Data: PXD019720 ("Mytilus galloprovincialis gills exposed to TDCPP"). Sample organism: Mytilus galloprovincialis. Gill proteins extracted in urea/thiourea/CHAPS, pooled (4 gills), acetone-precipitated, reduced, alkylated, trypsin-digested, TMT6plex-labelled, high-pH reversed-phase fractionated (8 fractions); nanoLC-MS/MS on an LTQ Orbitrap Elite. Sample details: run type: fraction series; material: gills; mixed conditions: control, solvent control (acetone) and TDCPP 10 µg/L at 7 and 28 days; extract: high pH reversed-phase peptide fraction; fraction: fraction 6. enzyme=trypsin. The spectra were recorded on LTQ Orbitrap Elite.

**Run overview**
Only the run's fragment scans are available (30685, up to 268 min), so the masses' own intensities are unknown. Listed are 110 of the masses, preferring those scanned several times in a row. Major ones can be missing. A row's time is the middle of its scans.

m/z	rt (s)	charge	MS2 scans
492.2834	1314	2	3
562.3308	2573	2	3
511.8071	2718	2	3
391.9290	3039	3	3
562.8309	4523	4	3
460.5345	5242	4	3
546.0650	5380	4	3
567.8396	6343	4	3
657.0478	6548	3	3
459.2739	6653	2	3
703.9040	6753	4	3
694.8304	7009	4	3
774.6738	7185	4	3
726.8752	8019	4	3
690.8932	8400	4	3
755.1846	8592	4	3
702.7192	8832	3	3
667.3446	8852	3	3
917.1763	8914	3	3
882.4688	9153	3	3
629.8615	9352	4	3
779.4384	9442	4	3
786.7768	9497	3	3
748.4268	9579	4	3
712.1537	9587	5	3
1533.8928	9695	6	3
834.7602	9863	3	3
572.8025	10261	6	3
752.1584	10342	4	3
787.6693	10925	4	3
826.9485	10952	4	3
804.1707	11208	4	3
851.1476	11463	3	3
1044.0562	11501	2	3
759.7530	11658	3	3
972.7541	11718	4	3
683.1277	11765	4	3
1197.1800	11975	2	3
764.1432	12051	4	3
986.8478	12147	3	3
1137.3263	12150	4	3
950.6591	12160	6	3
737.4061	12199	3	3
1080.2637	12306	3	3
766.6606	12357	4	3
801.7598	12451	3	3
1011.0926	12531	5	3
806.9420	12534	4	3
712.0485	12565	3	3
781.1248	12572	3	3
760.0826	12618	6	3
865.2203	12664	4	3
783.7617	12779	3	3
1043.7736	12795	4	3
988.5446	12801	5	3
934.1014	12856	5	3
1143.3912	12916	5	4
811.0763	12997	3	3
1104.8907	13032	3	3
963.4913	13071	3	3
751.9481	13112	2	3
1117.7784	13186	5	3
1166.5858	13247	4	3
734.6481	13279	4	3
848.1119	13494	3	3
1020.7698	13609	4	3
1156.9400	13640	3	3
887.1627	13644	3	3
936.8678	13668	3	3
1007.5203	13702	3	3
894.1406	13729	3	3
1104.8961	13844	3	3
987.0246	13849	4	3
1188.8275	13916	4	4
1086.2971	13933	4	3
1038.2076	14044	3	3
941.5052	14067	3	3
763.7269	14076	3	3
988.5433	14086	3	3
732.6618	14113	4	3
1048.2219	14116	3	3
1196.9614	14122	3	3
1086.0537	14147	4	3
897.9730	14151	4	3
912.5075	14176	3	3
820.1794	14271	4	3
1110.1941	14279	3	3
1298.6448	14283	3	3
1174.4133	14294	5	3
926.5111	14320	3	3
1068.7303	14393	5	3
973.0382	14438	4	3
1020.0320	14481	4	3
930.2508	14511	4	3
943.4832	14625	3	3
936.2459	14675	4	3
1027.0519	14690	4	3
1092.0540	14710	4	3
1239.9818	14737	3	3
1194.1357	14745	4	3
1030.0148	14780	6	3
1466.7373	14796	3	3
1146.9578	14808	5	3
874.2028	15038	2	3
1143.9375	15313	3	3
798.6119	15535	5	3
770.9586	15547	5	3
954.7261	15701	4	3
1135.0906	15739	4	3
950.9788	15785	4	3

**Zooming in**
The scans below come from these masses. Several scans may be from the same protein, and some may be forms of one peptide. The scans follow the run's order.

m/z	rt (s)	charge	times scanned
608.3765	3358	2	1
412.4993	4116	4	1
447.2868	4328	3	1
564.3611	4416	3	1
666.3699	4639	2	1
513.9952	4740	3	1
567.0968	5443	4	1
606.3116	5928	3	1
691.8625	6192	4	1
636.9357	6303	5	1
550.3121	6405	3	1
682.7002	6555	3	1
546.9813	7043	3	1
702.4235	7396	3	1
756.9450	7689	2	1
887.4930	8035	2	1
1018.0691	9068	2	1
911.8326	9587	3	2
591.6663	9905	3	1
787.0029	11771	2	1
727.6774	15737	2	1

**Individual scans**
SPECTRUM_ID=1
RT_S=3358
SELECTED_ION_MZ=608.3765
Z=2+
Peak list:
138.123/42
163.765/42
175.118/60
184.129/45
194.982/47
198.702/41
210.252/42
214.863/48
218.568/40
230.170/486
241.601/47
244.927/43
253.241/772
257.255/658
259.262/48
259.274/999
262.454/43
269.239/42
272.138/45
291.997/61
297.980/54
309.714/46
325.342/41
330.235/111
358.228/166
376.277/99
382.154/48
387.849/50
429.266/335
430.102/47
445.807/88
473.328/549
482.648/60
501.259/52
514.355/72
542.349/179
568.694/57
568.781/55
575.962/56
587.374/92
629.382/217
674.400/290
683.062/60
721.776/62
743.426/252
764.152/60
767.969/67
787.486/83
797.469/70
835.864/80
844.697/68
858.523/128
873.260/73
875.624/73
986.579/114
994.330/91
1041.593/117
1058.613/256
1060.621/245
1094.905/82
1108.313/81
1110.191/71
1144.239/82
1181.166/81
Fragment annotation:
  376.277 y1 +K[TMT6plex]
  473.328 y2 +P
  587.374 y3 +N
  674.400 y4 +S
  787.486 y5 +I
  858.523 y6 +A
  358.228 b1 +[TMT6plex]-Q
  429.266 b2 +A
  542.349 b3 +I
  629.382 b4 +S
  743.426 b5 +N
  330.235 a1
  514.355 a3
  230.170 intact tag
Proposed peptide: [TMT6plex]-QAISNPK[TMT6plex]
Estimated confidence: near certain

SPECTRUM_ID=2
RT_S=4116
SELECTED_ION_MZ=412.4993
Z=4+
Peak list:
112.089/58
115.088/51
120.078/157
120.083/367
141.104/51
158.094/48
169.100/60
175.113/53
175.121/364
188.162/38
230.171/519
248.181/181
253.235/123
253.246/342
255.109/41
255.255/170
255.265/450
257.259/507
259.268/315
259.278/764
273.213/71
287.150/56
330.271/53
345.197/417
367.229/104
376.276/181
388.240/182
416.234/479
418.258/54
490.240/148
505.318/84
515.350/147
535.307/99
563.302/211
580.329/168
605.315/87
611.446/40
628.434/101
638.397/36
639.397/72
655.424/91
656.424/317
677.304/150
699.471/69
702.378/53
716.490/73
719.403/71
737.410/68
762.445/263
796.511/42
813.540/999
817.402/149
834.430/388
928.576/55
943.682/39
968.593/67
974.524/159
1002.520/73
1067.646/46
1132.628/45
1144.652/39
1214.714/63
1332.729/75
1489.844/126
Fragment annotation:
  175.121 y1 +R
  928.576 y6
  345.197 b1 +[TMT6plex]-D
  416.234 b2 +A
  563.302 b3 +F
  719.403 b4 +R
  834.430 b5 +D
  1002.520 b7 +PA
  158.094 y1-17
  515.350 y2-17
  628.434 y3-17
  699.471 y4-17
  1067.646 y7-17
  1214.714 y8-17
  702.378 b4-17
  817.402 b5-17
  388.240 a2
  535.307 a3
  974.524 a7
  490.240 internal AFRD
  120.083 F immonium
  230.171 intact tag
Proposed peptide: [TMT6plex]-DAFRDPALK[TMT6plex]R
Estimated confidence: near certain

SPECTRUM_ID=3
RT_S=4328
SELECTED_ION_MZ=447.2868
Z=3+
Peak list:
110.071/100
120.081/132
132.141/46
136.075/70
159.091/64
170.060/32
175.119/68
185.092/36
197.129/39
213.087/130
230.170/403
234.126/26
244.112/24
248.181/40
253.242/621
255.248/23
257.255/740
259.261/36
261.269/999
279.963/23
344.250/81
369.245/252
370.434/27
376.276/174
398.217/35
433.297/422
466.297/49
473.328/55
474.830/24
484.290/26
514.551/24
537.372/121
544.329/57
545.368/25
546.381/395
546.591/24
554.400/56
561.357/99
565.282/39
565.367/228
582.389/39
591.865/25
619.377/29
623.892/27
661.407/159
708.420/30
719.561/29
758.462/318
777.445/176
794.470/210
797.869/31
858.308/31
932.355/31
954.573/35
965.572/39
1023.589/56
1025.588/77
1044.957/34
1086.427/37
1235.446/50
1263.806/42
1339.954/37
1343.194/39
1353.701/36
Fragment annotation:
  376.276 y1 +K[TMT6plex]
  433.297 y2 +G
  546.381 y3 +L
  661.407 y4 +D
  758.462 y5 +P
  954.573 y7 +PV
  582.389 b3 +[TMT6plex]-RPV
  794.470 b5 +PD
  466.297 b2-17
  565.367 b3-17
  777.445 b5-17
  554.400 a3
  230.170 intact tag
Proposed peptide: [TMT6plex]-RPVPDLGK[TMT6plex]
Estimated confidence: near certain

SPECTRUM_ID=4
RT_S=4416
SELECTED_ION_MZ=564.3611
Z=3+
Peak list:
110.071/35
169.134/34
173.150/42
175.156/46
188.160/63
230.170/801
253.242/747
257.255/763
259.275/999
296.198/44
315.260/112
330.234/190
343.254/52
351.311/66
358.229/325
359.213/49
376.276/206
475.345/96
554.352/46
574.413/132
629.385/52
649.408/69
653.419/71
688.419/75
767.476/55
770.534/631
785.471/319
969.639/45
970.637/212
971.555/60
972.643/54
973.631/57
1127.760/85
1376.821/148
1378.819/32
Fragment annotation: none
Proposed peptide: no confident match

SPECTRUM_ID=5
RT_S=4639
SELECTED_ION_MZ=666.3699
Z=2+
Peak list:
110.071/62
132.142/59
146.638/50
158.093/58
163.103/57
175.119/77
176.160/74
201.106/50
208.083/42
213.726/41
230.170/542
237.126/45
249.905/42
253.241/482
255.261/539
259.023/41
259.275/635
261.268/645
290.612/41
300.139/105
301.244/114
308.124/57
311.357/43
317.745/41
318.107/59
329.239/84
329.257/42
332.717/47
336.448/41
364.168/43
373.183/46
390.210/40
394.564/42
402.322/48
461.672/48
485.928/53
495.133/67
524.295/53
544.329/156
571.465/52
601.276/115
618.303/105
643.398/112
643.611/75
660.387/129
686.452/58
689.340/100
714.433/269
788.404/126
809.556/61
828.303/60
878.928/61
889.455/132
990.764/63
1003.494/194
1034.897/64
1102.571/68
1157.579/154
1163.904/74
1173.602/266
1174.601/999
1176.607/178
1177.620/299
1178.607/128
Fragment annotation:
  175.119 y1 +R
  390.210 y4 +AGS
  618.303 y6 +PM
  689.340 y7 +A
  788.404 y8 +V
  889.455 y9 +T
  1003.494 y10 +N
  329.239 b1 +[TMT6plex]-V
  544.329 b3 +NT
  643.398 b4 +V
  714.433 b5 +A
  158.093 y1-17
  373.183 y4-17
  601.276 y6-17
  301.244 a1
  230.170 intact tag
Proposed peptide: [TMT6plex]-VNTVAPMAGSR
Estimated confidence: near certain

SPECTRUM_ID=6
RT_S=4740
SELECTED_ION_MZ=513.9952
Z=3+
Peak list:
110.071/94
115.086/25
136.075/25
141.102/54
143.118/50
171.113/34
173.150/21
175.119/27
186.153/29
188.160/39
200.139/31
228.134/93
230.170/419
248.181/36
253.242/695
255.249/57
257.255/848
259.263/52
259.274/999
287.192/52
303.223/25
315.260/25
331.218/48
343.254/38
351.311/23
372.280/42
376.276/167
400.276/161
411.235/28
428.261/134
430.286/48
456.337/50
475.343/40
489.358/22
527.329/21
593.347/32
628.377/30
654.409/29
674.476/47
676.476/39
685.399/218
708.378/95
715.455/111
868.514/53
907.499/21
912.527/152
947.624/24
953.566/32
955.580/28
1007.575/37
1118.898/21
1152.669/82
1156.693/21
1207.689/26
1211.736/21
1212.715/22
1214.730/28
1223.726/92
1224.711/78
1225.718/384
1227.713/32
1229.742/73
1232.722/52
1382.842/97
Fragment annotation:
  376.276 y1 +K[TMT6plex]
  475.343 y2 +V
  947.624 y4 +DK[TMT6plex]
  331.218 b1 +[TMT6plex]-T
  430.286 b2 +V
  593.347 b3 +Y
  708.378 b4 +D
  303.223 a1
  136.075 Y immonium
  230.170 intact tag
Proposed peptide: [TMT6plex]-TVYDK[TMT6plex]VK[TMT6plex]
Estimated confidence: very likely

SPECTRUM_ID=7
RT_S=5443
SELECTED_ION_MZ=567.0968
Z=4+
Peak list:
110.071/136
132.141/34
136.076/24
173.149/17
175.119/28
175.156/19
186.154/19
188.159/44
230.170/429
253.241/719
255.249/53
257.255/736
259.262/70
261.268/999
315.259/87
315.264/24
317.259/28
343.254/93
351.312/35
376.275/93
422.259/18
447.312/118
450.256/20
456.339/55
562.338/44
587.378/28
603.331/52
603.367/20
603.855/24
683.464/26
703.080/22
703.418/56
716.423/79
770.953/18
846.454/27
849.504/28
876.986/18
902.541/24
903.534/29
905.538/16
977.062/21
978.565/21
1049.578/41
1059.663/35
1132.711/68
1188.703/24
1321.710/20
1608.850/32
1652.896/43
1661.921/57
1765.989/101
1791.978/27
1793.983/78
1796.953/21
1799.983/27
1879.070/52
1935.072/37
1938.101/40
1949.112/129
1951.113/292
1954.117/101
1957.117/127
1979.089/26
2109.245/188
Fragment annotation:
  376.275 y1 +K[TMT6plex]
  447.312 y2 +A
  562.338 y3 +D
  603.855 y7^2+
  343.254 b1 +[TMT6plex]-I
  456.339 b2 +L
  587.378 b3 +M
  1059.663 b5 +K[TMT6plex]D
  1188.703 b6 +E
  315.259 a1
  230.170 intact tag
Proposed peptide: [TMT6plex]-ILMK[TMT6plex]DEASK[TMT6plex]DAK[TMT6plex]
Estimated confidence: very likely

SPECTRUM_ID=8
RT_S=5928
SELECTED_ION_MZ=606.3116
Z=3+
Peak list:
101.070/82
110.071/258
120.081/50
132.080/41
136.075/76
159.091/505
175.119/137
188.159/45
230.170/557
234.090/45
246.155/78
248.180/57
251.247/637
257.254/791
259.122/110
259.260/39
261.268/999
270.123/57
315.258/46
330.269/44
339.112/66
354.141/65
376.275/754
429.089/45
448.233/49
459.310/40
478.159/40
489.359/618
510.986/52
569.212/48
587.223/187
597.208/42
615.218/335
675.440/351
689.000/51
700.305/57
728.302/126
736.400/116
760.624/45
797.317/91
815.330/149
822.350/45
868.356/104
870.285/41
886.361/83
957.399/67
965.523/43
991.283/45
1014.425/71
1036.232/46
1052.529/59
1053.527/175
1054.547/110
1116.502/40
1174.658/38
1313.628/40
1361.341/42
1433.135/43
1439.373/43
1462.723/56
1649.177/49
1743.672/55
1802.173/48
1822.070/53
Fragment annotation:
  376.275 y1 +K[TMT6plex]
  489.359 y2 +L
  675.440 y3 +W
  478.159 b4
  615.218 b5 +H
  728.302 b6 +I
  815.330 b7 +S
  886.361 b8 +A
  957.399 b9 +A
  1014.425 b10 +G
  597.208 b5-18
  797.317 b7-18
  868.356 b8-18
  234.090 a2
  587.223 a5
  700.305 a6
  354.141 internal TDH
  101.070 Q immonium
  110.071 H immonium
  159.091 W immonium
  230.170 intact tag
Proposed peptide: C[Carbamidomethyl]TTDHISAAGQWLK[TMT6plex]
Estimated confidence: near certain

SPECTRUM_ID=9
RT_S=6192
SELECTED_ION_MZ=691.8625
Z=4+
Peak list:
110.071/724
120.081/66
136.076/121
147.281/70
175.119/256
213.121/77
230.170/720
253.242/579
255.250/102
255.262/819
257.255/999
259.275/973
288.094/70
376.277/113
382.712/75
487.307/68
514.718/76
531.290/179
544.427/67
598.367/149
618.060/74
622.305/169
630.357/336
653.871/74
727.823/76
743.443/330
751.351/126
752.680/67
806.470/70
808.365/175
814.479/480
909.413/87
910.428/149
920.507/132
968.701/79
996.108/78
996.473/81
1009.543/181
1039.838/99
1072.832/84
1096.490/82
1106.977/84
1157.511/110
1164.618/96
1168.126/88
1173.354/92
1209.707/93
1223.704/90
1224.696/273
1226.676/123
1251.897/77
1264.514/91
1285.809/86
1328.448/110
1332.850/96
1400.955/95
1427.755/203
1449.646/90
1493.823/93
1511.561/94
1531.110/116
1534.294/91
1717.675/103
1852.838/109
Fragment annotation:
  175.119 y1 +R
  531.290 y5
  630.357 y6 +V
  743.443 y7 +L
  814.479 y8 +A
  622.305 b3 +[TMT6plex]-NYD
  751.351 b4 +E
  808.365 b5 +G
  909.413 b6 +T
  110.071 H immonium
  136.076 Y immonium
  230.170 intact tag
Proposed peptide: [TMT6plex]-NYDEGTTEK[TMT6plex]PYGHALVAGIDR
Estimated confidence: very likely

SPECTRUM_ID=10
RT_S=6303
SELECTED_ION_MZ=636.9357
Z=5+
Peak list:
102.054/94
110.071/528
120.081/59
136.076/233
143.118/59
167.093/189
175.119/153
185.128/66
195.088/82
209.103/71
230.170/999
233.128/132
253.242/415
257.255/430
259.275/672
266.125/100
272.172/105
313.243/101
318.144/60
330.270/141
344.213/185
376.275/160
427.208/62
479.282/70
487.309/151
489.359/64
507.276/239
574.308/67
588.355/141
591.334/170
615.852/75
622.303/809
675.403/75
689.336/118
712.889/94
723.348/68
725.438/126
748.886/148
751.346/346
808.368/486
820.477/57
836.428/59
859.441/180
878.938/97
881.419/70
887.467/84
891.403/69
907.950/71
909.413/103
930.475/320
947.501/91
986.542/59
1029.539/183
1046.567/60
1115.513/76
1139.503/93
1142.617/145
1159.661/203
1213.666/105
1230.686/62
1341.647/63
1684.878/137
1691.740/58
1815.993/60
Relative to scan 9, the neutral mass is about 416.22 Da heavier. Shared peaks include that scan's b3, b4, b5, b6 and y1. Shifted by that mass: scan 9's y5 to 947.501 (y8 here), y6 to 1046.567 (y9 here), y7 to 1159.661 (y10 here), y8 to 1230.686 (y11 here).
Fragment annotation:
  175.119 y1 +R
  272.172 y2 +P
  591.334 y4 +RY
  947.501 y8
  1046.567 y9 +V
  1159.661 y10 +L
  1230.686 y11 +A
  615.852 y11^2+
  712.889 y13^2+ +GH
  1684.878 y15 +PY
  344.213 b1 +[TMT6plex]-N
  507.276 b2 +Y
  622.303 b3 +D
  751.346 b4 +E
  808.368 b5 +G
  909.413 b6 +T
  1139.503 b8 +TE
  748.886 b9^2+ +K[TMT6plex]
  878.938 b11^2+ +PY
  574.308 y4-17
  689.336 y5-17
  859.441 y7-17
  930.475 y8-17
  1029.539 y9-17
  1213.666 y11-17
  891.403 b6-18
  479.282 a2
  723.348 a4
  881.419 a6
  167.093 internal GH-28
  185.128 internal AL
  195.088 internal GH
  209.103 internal HA
  266.125 internal GHA
  318.144 internal PYG
  487.309 internal EK[TMT6plex]
  588.355 internal TEK[TMT6plex]
  675.403 internal K[TMT6plex]PYG
  102.054 E immonium
  110.071 H immonium
  136.076 Y immonium
  230.170 intact tag
Proposed peptide: [TMT6plex]-NYDEGTTEK[TMT6plex]PYGHALVAGIDRYPR
Estimated confidence: near certain

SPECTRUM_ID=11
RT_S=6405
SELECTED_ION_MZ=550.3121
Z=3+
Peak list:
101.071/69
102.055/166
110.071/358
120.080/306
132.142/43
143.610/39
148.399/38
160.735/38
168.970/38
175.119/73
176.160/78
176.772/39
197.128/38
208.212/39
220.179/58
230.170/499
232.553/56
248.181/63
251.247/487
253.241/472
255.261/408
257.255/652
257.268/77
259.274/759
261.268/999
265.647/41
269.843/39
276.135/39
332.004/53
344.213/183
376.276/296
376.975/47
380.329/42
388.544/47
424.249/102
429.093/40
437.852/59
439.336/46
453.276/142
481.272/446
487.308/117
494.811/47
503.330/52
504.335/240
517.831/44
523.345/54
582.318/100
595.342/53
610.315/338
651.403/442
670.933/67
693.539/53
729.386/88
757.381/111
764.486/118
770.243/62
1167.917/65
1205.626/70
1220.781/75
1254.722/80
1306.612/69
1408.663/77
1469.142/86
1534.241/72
Fragment annotation:
  376.276 y1 +K[TMT6plex]
  504.335 y2 +Q
  651.403 y3 +F
  764.486 y4 +I
  344.213 b2 +[TMT6plex]-GG
  481.272 b3 +H
  610.315 b4 +E
  757.381 b5 +F
  487.308 y2-17
  453.276 a3
  582.318 a4
  729.386 a5
  101.071 Q immonium
  102.055 E immonium
  110.071 H immonium
  120.080 F immonium
  230.170 intact tag
Proposed peptide: [TMT6plex]-GGHEFQIFQK[TMT6plex]
Estimated confidence: near certain

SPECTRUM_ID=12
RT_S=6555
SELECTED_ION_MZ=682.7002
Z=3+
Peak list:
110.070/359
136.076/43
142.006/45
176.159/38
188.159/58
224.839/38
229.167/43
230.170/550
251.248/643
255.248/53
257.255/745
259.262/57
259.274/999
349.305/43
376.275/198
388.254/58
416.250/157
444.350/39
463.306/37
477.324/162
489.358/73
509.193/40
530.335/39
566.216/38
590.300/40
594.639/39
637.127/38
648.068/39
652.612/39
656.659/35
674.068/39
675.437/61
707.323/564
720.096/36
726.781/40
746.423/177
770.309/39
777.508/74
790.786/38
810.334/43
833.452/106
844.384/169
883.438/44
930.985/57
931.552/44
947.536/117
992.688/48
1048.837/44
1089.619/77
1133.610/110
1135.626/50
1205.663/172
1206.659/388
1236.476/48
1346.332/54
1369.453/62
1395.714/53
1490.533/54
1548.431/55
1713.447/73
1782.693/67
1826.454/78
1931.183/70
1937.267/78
Relative to scan 8, the neutral mass is about 229.17 Da heavier. Recurring here: scan 8's y1, y2 and y3. Moved by the same mass: that scan's b4 to 707.323, b5 to 844.384.
Fragment annotation:
  376.275 y1 +K[TMT6plex]
  489.358 y2 +L
  675.437 y3 +W
  931.552 y6 +AGQ
  1089.619 y8 +SA
  707.323 b4
  844.384 b5 +H
  110.070 H immonium
  230.170 intact tag
Proposed peptide: [TMT6plex]-C[Carbamidomethyl]TTDHISAAGQWLK[TMT6plex]
Estimated confidence: near certain

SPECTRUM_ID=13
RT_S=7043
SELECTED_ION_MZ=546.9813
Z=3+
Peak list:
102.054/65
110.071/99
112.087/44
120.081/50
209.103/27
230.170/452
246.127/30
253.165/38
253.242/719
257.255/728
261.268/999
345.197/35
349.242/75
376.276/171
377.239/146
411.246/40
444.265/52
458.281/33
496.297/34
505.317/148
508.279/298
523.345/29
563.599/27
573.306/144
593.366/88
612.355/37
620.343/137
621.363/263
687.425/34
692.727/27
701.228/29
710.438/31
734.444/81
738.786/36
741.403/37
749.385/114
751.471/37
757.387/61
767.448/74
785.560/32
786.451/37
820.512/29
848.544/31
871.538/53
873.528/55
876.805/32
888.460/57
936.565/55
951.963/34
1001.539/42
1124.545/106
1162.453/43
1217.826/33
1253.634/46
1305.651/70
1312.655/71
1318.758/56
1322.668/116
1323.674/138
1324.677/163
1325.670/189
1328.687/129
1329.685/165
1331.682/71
Fragment annotation:
  376.276 y1 +K[TMT6plex]
  505.317 y2 +E
  253.165 y2^2+
  620.343 y3 +D
  749.385 y4 +E
  377.239 b1 +[TMT6plex]-F
  508.279 b2 +M
  621.363 b3 +I
  734.444 b4 +L
  888.460 y5-17
  1001.539 y6-17
  873.528 b5-17
  349.242 a1
  593.366 a3
  102.054 E immonium
  112.087 R-17 immonium
  120.081 F immonium
  230.170 intact tag
Proposed peptide: [TMT6plex]-FMILREDEK[TMT6plex]
Estimated confidence: near certain

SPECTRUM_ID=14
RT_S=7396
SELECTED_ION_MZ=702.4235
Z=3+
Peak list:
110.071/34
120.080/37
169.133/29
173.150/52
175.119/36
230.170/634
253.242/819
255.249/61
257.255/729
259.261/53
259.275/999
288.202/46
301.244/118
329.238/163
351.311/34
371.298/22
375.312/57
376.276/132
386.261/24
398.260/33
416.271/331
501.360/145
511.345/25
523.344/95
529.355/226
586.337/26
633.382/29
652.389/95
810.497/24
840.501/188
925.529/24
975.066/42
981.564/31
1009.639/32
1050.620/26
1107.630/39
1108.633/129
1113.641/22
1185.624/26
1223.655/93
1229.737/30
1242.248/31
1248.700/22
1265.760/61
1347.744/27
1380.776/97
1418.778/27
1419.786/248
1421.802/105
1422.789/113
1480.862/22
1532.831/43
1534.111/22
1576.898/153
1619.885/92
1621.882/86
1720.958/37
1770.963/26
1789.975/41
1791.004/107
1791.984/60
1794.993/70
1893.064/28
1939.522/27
Fragment annotation:
  376.276 y1 +K[TMT6plex]
  523.344 y2 +F
  652.389 y3 +E
  1009.639 y4 +K[TMT6plex]
  1265.760 y7 +GAQ
  633.382 y7^2+
  1380.776 y8 +D
  1576.898 y10 +PV
  329.238 b1 +[TMT6plex]-V
  416.271 b2 +S
  529.355 b3 +L
  840.501 b6 +PVD
  398.260 b2-18
  511.345 b3-18
  301.244 a1
  501.360 a3
  120.080 F immonium
  230.170 intact tag
Proposed peptide: [TMT6plex]-VSLPVDGAQK[TMT6plex]EFK[TMT6plex]
Estimated confidence: near certain

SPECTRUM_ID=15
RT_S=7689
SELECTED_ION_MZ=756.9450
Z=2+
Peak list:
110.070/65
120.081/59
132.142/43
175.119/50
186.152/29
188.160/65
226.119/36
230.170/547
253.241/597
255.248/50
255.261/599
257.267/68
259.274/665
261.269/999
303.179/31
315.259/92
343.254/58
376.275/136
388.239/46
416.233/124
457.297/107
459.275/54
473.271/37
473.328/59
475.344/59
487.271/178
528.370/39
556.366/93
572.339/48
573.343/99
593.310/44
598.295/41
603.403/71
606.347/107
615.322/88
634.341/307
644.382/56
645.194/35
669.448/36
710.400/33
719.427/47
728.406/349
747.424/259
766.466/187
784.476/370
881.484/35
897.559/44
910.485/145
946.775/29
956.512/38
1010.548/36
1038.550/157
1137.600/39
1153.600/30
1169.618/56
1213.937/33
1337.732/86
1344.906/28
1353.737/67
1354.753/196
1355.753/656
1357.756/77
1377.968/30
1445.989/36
Fragment annotation:
  376.275 y1 +K[TMT6plex]
  475.344 y2 +V
  603.403 y3 +Q
  766.466 y4 +Y
  416.233 b2 +[TMT6plex]-GE
  487.271 b3 +A
  634.341 b4 +F
  747.424 b5 +I
  910.485 b6 +Y
  1038.550 b7 +Q
  388.239 a2
  459.275 a3
  606.347 a4
  719.427 a5
  1010.548 a7
  120.081 F immonium
  230.170 intact tag
Proposed peptide: [TMT6plex]-GEAFIYQVK[TMT6plex]
Estimated confidence: near certain

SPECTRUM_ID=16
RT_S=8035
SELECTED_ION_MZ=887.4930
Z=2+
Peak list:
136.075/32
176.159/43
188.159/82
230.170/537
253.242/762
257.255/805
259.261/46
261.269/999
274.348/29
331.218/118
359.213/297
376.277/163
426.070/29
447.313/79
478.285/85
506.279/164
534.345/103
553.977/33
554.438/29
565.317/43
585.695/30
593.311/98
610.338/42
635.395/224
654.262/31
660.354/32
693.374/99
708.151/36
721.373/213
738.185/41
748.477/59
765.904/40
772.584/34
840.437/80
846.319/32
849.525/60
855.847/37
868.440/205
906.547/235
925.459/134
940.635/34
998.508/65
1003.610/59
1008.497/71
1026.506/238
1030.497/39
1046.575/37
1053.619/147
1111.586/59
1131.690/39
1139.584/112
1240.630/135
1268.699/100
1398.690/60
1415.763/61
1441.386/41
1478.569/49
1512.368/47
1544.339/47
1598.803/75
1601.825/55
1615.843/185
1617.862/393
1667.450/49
Fragment annotation:
  376.277 y1 +K[TMT6plex]
  447.313 y2 +A
  534.345 y3 +S
  635.395 y4 +T
  748.477 y5 +I
  849.525 y6 +T
  906.547 y7 +G
  1053.619 y8 +F
  1268.699 y10 +SQ
  1415.763 y11 +F
  359.213 b1 +[TMT6plex]-E
  506.279 b2 +F
  593.311 b3 +S
  721.373 b4 +Q
  868.440 b5 +F
  925.459 b6 +G
  1026.506 b7 +T
  1139.584 b8 +I
  1240.630 b9 +T
  1398.690 b11 +SA
  1008.497 b7-18
  331.218 a1
  478.285 a2
  565.317 a3
  693.374 a4
  998.508 a7
  230.170 intact tag
Proposed peptide: [TMT6plex]-EFSQFGTITSAK[TMT6plex]
Estimated confidence: near certain

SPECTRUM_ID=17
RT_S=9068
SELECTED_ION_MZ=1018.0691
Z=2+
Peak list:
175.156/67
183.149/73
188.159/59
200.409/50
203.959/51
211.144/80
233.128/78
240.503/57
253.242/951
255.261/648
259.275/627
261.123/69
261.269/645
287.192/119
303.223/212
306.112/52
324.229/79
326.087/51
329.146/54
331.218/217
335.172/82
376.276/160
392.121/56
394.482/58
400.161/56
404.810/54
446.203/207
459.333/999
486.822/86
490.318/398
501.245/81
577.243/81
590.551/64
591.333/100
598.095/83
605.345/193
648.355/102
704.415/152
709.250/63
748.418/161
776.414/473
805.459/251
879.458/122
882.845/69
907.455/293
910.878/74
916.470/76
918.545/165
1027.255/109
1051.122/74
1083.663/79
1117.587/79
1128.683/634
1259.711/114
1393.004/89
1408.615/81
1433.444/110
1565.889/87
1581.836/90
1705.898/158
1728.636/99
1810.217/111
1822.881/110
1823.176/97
Fragment annotation:
  376.276 y1 +K[TMT6plex]
  490.318 y2 +N
  605.345 y3 +D
  704.415 y4 +V
  805.459 y5 +T
  918.545 y6 +L
  1128.683 y8 +PI
  1259.711 y9 +M
  331.218 b1 +[TMT6plex]-T
  591.333 b3 +PY
  648.355 b4 +G
  776.414 b5 +Q
  907.455 b6 +M
  1117.587 b8 +PI
  303.223 a1
  748.418 a5
  879.458 a6
  324.229 internal PIL
  329.146 internal VDN
  446.203 internal PYGQ
  577.243 internal PYGQM
Proposed peptide: [TMT6plex]-TPYGQMPILTVDNK[TMT6plex]
Estimated confidence: near certain

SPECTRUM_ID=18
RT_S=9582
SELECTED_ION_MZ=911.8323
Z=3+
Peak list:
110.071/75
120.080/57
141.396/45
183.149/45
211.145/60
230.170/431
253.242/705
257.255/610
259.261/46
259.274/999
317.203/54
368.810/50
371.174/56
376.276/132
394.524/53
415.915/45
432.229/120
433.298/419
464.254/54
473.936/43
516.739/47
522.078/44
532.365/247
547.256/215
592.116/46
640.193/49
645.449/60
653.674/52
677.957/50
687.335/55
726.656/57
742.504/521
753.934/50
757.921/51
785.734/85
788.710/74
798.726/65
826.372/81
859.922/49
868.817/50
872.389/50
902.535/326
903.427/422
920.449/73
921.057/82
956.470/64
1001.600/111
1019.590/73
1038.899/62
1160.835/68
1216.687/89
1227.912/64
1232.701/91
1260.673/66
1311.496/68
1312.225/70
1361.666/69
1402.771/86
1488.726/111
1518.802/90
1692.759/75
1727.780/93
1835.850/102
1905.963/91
Fragment annotation:
  376.276 y1 +K[TMT6plex]
  433.298 y2 +G
  532.365 y3 +V
  645.449 y4 +L
  742.504 y5 +P
  902.535 y6 +C[Carbamidomethyl]
  1001.600 y7 +V
  1216.687 y9 +QS
  1402.771 y10 +W
  317.203 b1 +[TMT6plex]-S
  432.229 b2 +D
  547.256 b3 +D
  903.427 b6 +LQD
  1260.673 b7 +K[TMT6plex]
  371.174 internal C[Carbamidomethyl]PL
  230.170 intact tag
Proposed peptide: [TMT6plex]-SDDLQDK[TMT6plex]AWQSVC[Carbamidomethyl]PLVGK[TMT6plex]
Estimated confidence: near certain

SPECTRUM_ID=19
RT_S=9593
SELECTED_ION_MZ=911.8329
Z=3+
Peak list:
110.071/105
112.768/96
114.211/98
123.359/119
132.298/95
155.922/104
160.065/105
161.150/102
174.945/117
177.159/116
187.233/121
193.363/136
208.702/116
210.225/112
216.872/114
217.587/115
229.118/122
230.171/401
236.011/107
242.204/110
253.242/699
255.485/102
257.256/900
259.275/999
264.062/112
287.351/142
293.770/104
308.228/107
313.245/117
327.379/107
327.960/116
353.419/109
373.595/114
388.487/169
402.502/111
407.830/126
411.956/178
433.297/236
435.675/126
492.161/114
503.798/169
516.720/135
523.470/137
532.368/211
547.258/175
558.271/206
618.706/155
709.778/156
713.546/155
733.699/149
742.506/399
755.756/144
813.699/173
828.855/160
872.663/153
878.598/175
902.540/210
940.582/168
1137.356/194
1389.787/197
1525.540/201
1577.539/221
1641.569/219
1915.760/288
Same precursor as scan 18 and at about the same time. Recurring here: scan 18's b3, y2, y3, y5 and y6.
Fragment annotation:
  433.297 y2 +GK[TMT6plex]
  532.368 y3 +V
  742.506 y5 +PL
  902.540 y6 +C[Carbamidomethyl]
  547.258 b3 +[TMT6plex]-SDD
  230.171 intact tag
Proposed peptide: [TMT6plex]-SDDLQDK[TMT6plex]AWQSVC[Carbamidomethyl]PLVGK[TMT6plex]
Estimated confidence: very likely

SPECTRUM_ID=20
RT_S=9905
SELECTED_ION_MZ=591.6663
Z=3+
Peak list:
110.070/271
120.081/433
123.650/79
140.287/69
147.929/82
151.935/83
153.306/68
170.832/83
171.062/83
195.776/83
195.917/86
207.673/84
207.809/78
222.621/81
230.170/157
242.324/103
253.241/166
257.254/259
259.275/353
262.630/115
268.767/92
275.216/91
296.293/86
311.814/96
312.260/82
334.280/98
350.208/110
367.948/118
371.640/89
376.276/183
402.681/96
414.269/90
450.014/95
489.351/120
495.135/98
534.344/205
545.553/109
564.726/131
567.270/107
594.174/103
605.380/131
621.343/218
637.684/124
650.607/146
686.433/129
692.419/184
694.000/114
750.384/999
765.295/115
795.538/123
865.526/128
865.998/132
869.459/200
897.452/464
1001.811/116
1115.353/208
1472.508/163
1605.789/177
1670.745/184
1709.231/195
Fragment annotation:
  376.276 y1 +K[TMT6plex]
  534.344 y3 +SA
  605.380 y4 +A
  692.419 y5 +S
  621.343 b3 +[TMT6plex]-EVY
  750.384 b4 +E
  897.452 b5 +F
  869.459 a5
  120.081 F immonium
  230.170 intact tag
Proposed peptide: [TMT6plex]-EVYEFLASASAK[TMT6plex]
Estimated confidence: near certain

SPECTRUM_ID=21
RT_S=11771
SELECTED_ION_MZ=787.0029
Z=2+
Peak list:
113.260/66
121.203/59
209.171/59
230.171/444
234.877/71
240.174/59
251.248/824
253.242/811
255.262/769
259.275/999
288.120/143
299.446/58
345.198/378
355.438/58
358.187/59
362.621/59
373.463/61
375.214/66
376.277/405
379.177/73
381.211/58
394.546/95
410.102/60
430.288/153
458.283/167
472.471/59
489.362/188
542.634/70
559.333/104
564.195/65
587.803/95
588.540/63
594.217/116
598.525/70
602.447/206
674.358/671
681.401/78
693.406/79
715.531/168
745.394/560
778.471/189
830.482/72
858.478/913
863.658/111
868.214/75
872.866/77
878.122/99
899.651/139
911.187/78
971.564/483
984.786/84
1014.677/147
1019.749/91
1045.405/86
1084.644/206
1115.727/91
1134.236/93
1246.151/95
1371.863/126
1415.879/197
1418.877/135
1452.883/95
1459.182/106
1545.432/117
Fragment annotation:
  376.277 y1 +K[TMT6plex]
  489.362 y2 +I
  602.447 y3 +L
  715.531 y4 +I
  899.651 y6 +AL
  1014.677 y7 +D
  1115.727 y8 +T
  345.198 b1 +[TMT6plex]-D
  458.283 b2 +I
  559.333 b3 +T
  674.358 b4 +D
  745.394 b5 +A
  858.478 b6 +L
  971.564 b7 +I
  1084.644 b8 +L
  430.288 a2
  830.482 a6
  288.120 internal TDA
  230.171 intact tag
Proposed peptide: [TMT6plex]-DITDALILIK[TMT6plex]
Estimated confidence: near certain

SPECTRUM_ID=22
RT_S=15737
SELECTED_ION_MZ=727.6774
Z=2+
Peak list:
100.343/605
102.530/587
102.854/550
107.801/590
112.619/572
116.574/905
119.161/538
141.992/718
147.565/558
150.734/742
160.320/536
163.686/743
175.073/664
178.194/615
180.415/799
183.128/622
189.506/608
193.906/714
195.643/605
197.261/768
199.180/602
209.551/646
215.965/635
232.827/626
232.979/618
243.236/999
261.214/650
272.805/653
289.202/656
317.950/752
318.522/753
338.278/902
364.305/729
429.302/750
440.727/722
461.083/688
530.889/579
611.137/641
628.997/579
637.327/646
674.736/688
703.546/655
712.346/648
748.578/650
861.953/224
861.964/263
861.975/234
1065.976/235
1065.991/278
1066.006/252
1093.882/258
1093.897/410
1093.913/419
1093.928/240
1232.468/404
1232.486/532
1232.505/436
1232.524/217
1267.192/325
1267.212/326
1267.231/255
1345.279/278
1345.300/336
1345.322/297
Fragment annotation: none
Proposed peptide: not identified

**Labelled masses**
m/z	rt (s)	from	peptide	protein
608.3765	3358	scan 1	[TMT6plex]-QAISNPK[TMT6plex]	CYRIA/CYRIB Rac1 binding domain-containing protein (A0A8B6FTK4)
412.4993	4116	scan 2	[TMT6plex]-DAFRDPALK[TMT6plex]R	60S ribosomal protein L27 (A0A8B6CM15)
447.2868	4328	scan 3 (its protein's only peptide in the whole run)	[TMT6plex]-RPVPDLGK[TMT6plex]	Ubiquitin carboxyl-terminal hydrolase 9/24 (A0A8B6GIG5) (rests on one peptide)
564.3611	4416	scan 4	unassigned	-
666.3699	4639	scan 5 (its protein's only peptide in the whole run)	[TMT6plex]-VNTVAPMAGSR	Peroxisomal multifunctional enzyme type 2 (A0A8B6HP91) (rests on one peptide)
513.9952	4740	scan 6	[TMT6plex]-TVYDK[TMT6plex]VK[TMT6plex]	CYRIA/CYRIB Rac1 binding domain-containing protein (A0A8B6FTK4)
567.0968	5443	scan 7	[TMT6plex]-ILMK[TMT6plex]DEASK[TMT6plex]DAK[TMT6plex]	CYRIA/CYRIB Rac1 binding domain-containing protein (A0A8B6FTK4)
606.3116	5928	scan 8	C[Carbamidomethyl]TTDHISAAGQWLK[TMT6plex]	Aconitate hydratase, mitochondrial (A0A8B6CGZ3)
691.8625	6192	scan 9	[TMT6plex]-NYDEGTTEK[TMT6plex]PYGHALVAGIDR	60S ribosomal protein L27 (A0A8B6CM15)
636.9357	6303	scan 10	[TMT6plex]-NYDEGTTEK[TMT6plex]PYGHALVAGIDRYPR	60S ribosomal protein L27 (A0A8B6CM15)
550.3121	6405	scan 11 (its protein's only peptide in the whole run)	[TMT6plex]-GGHEFQIFQK[TMT6plex]	3-phosphoinositide-dependent protein kinase 1 (A0A8B6HLU0) (rests on one peptide)
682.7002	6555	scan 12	[TMT6plex]-C[Carbamidomethyl]TTDHISAAGQWLK[TMT6plex]	Aconitate hydratase, mitochondrial (A0A8B6CGZ3)
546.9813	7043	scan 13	[TMT6plex]-FMILREDEK[TMT6plex]	Uncharacterized protein (A0A8B6CCQ9)
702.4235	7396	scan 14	[TMT6plex]-VSLPVDGAQK[TMT6plex]EFK[TMT6plex]	Uncharacterized protein (A0A8B6CCQ9)
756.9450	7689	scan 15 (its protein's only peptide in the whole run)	[TMT6plex]-GEAFIYQVK[TMT6plex]	Galectin domain-containing protein (A0A8B6H8S0) (rests on one peptide)
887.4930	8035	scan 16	[TMT6plex]-EFSQFGTITSAK[TMT6plex]	Polyadenylate-binding protein (A0A8B6FFL0)
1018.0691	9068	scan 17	[TMT6plex]-TPYGQMPILTVDNK[TMT6plex]	Prostaglandin-H2 D-isomerase / glutathione transferase (A0A8B6DUI6)
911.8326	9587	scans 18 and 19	[TMT6plex]-SDDLQDK[TMT6plex]AWQSVC[Carbamidomethyl]PLVGK[TMT6plex]	CYRIA/CYRIB Rac1 binding domain-containing protein (A0A8B6FTK4)
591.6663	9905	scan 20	[TMT6plex]-EVYEFLASASAK[TMT6plex]	Aconitate hydratase, mitochondrial (A0A8B6CGZ3)
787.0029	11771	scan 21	[TMT6plex]-DITDALILIK[TMT6plex]	Aconitate hydratase, mitochondrial (A0A8B6CGZ3)
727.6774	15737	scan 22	unassigned	-

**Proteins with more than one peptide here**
- Scans 1, 6, 7, 18 and 19: 4 peptides of CYRIA/CYRIB Rac1 binding domain-containing protein (MGAL_10B050588, A0A8B6FTK4). These scans cover residues 7-18, 35-41 and 66-90 of its 327 residues.
- Scans 2, 9 and 10: 3 peptides of 60S ribosomal protein L27 (MGAL_10B017705, A0A8B6CM15). These scans cover residues 28-51 and 99-108 of its 136 residues.
- Scans 8, 12, 20 and 21: 3 peptides of Aconitate hydratase, mitochondrial (MGAL_10B008954, A0A8B6CGZ3). These scans cover residues 151-162, 580-589 and 594-607 of its 782 residues.
- Scans 13 and 14: 2 peptides of Uncharacterized protein (MGAL_10B009236, A0A8B6CCQ9). These scans cover residues 46-67 of its 119 residues.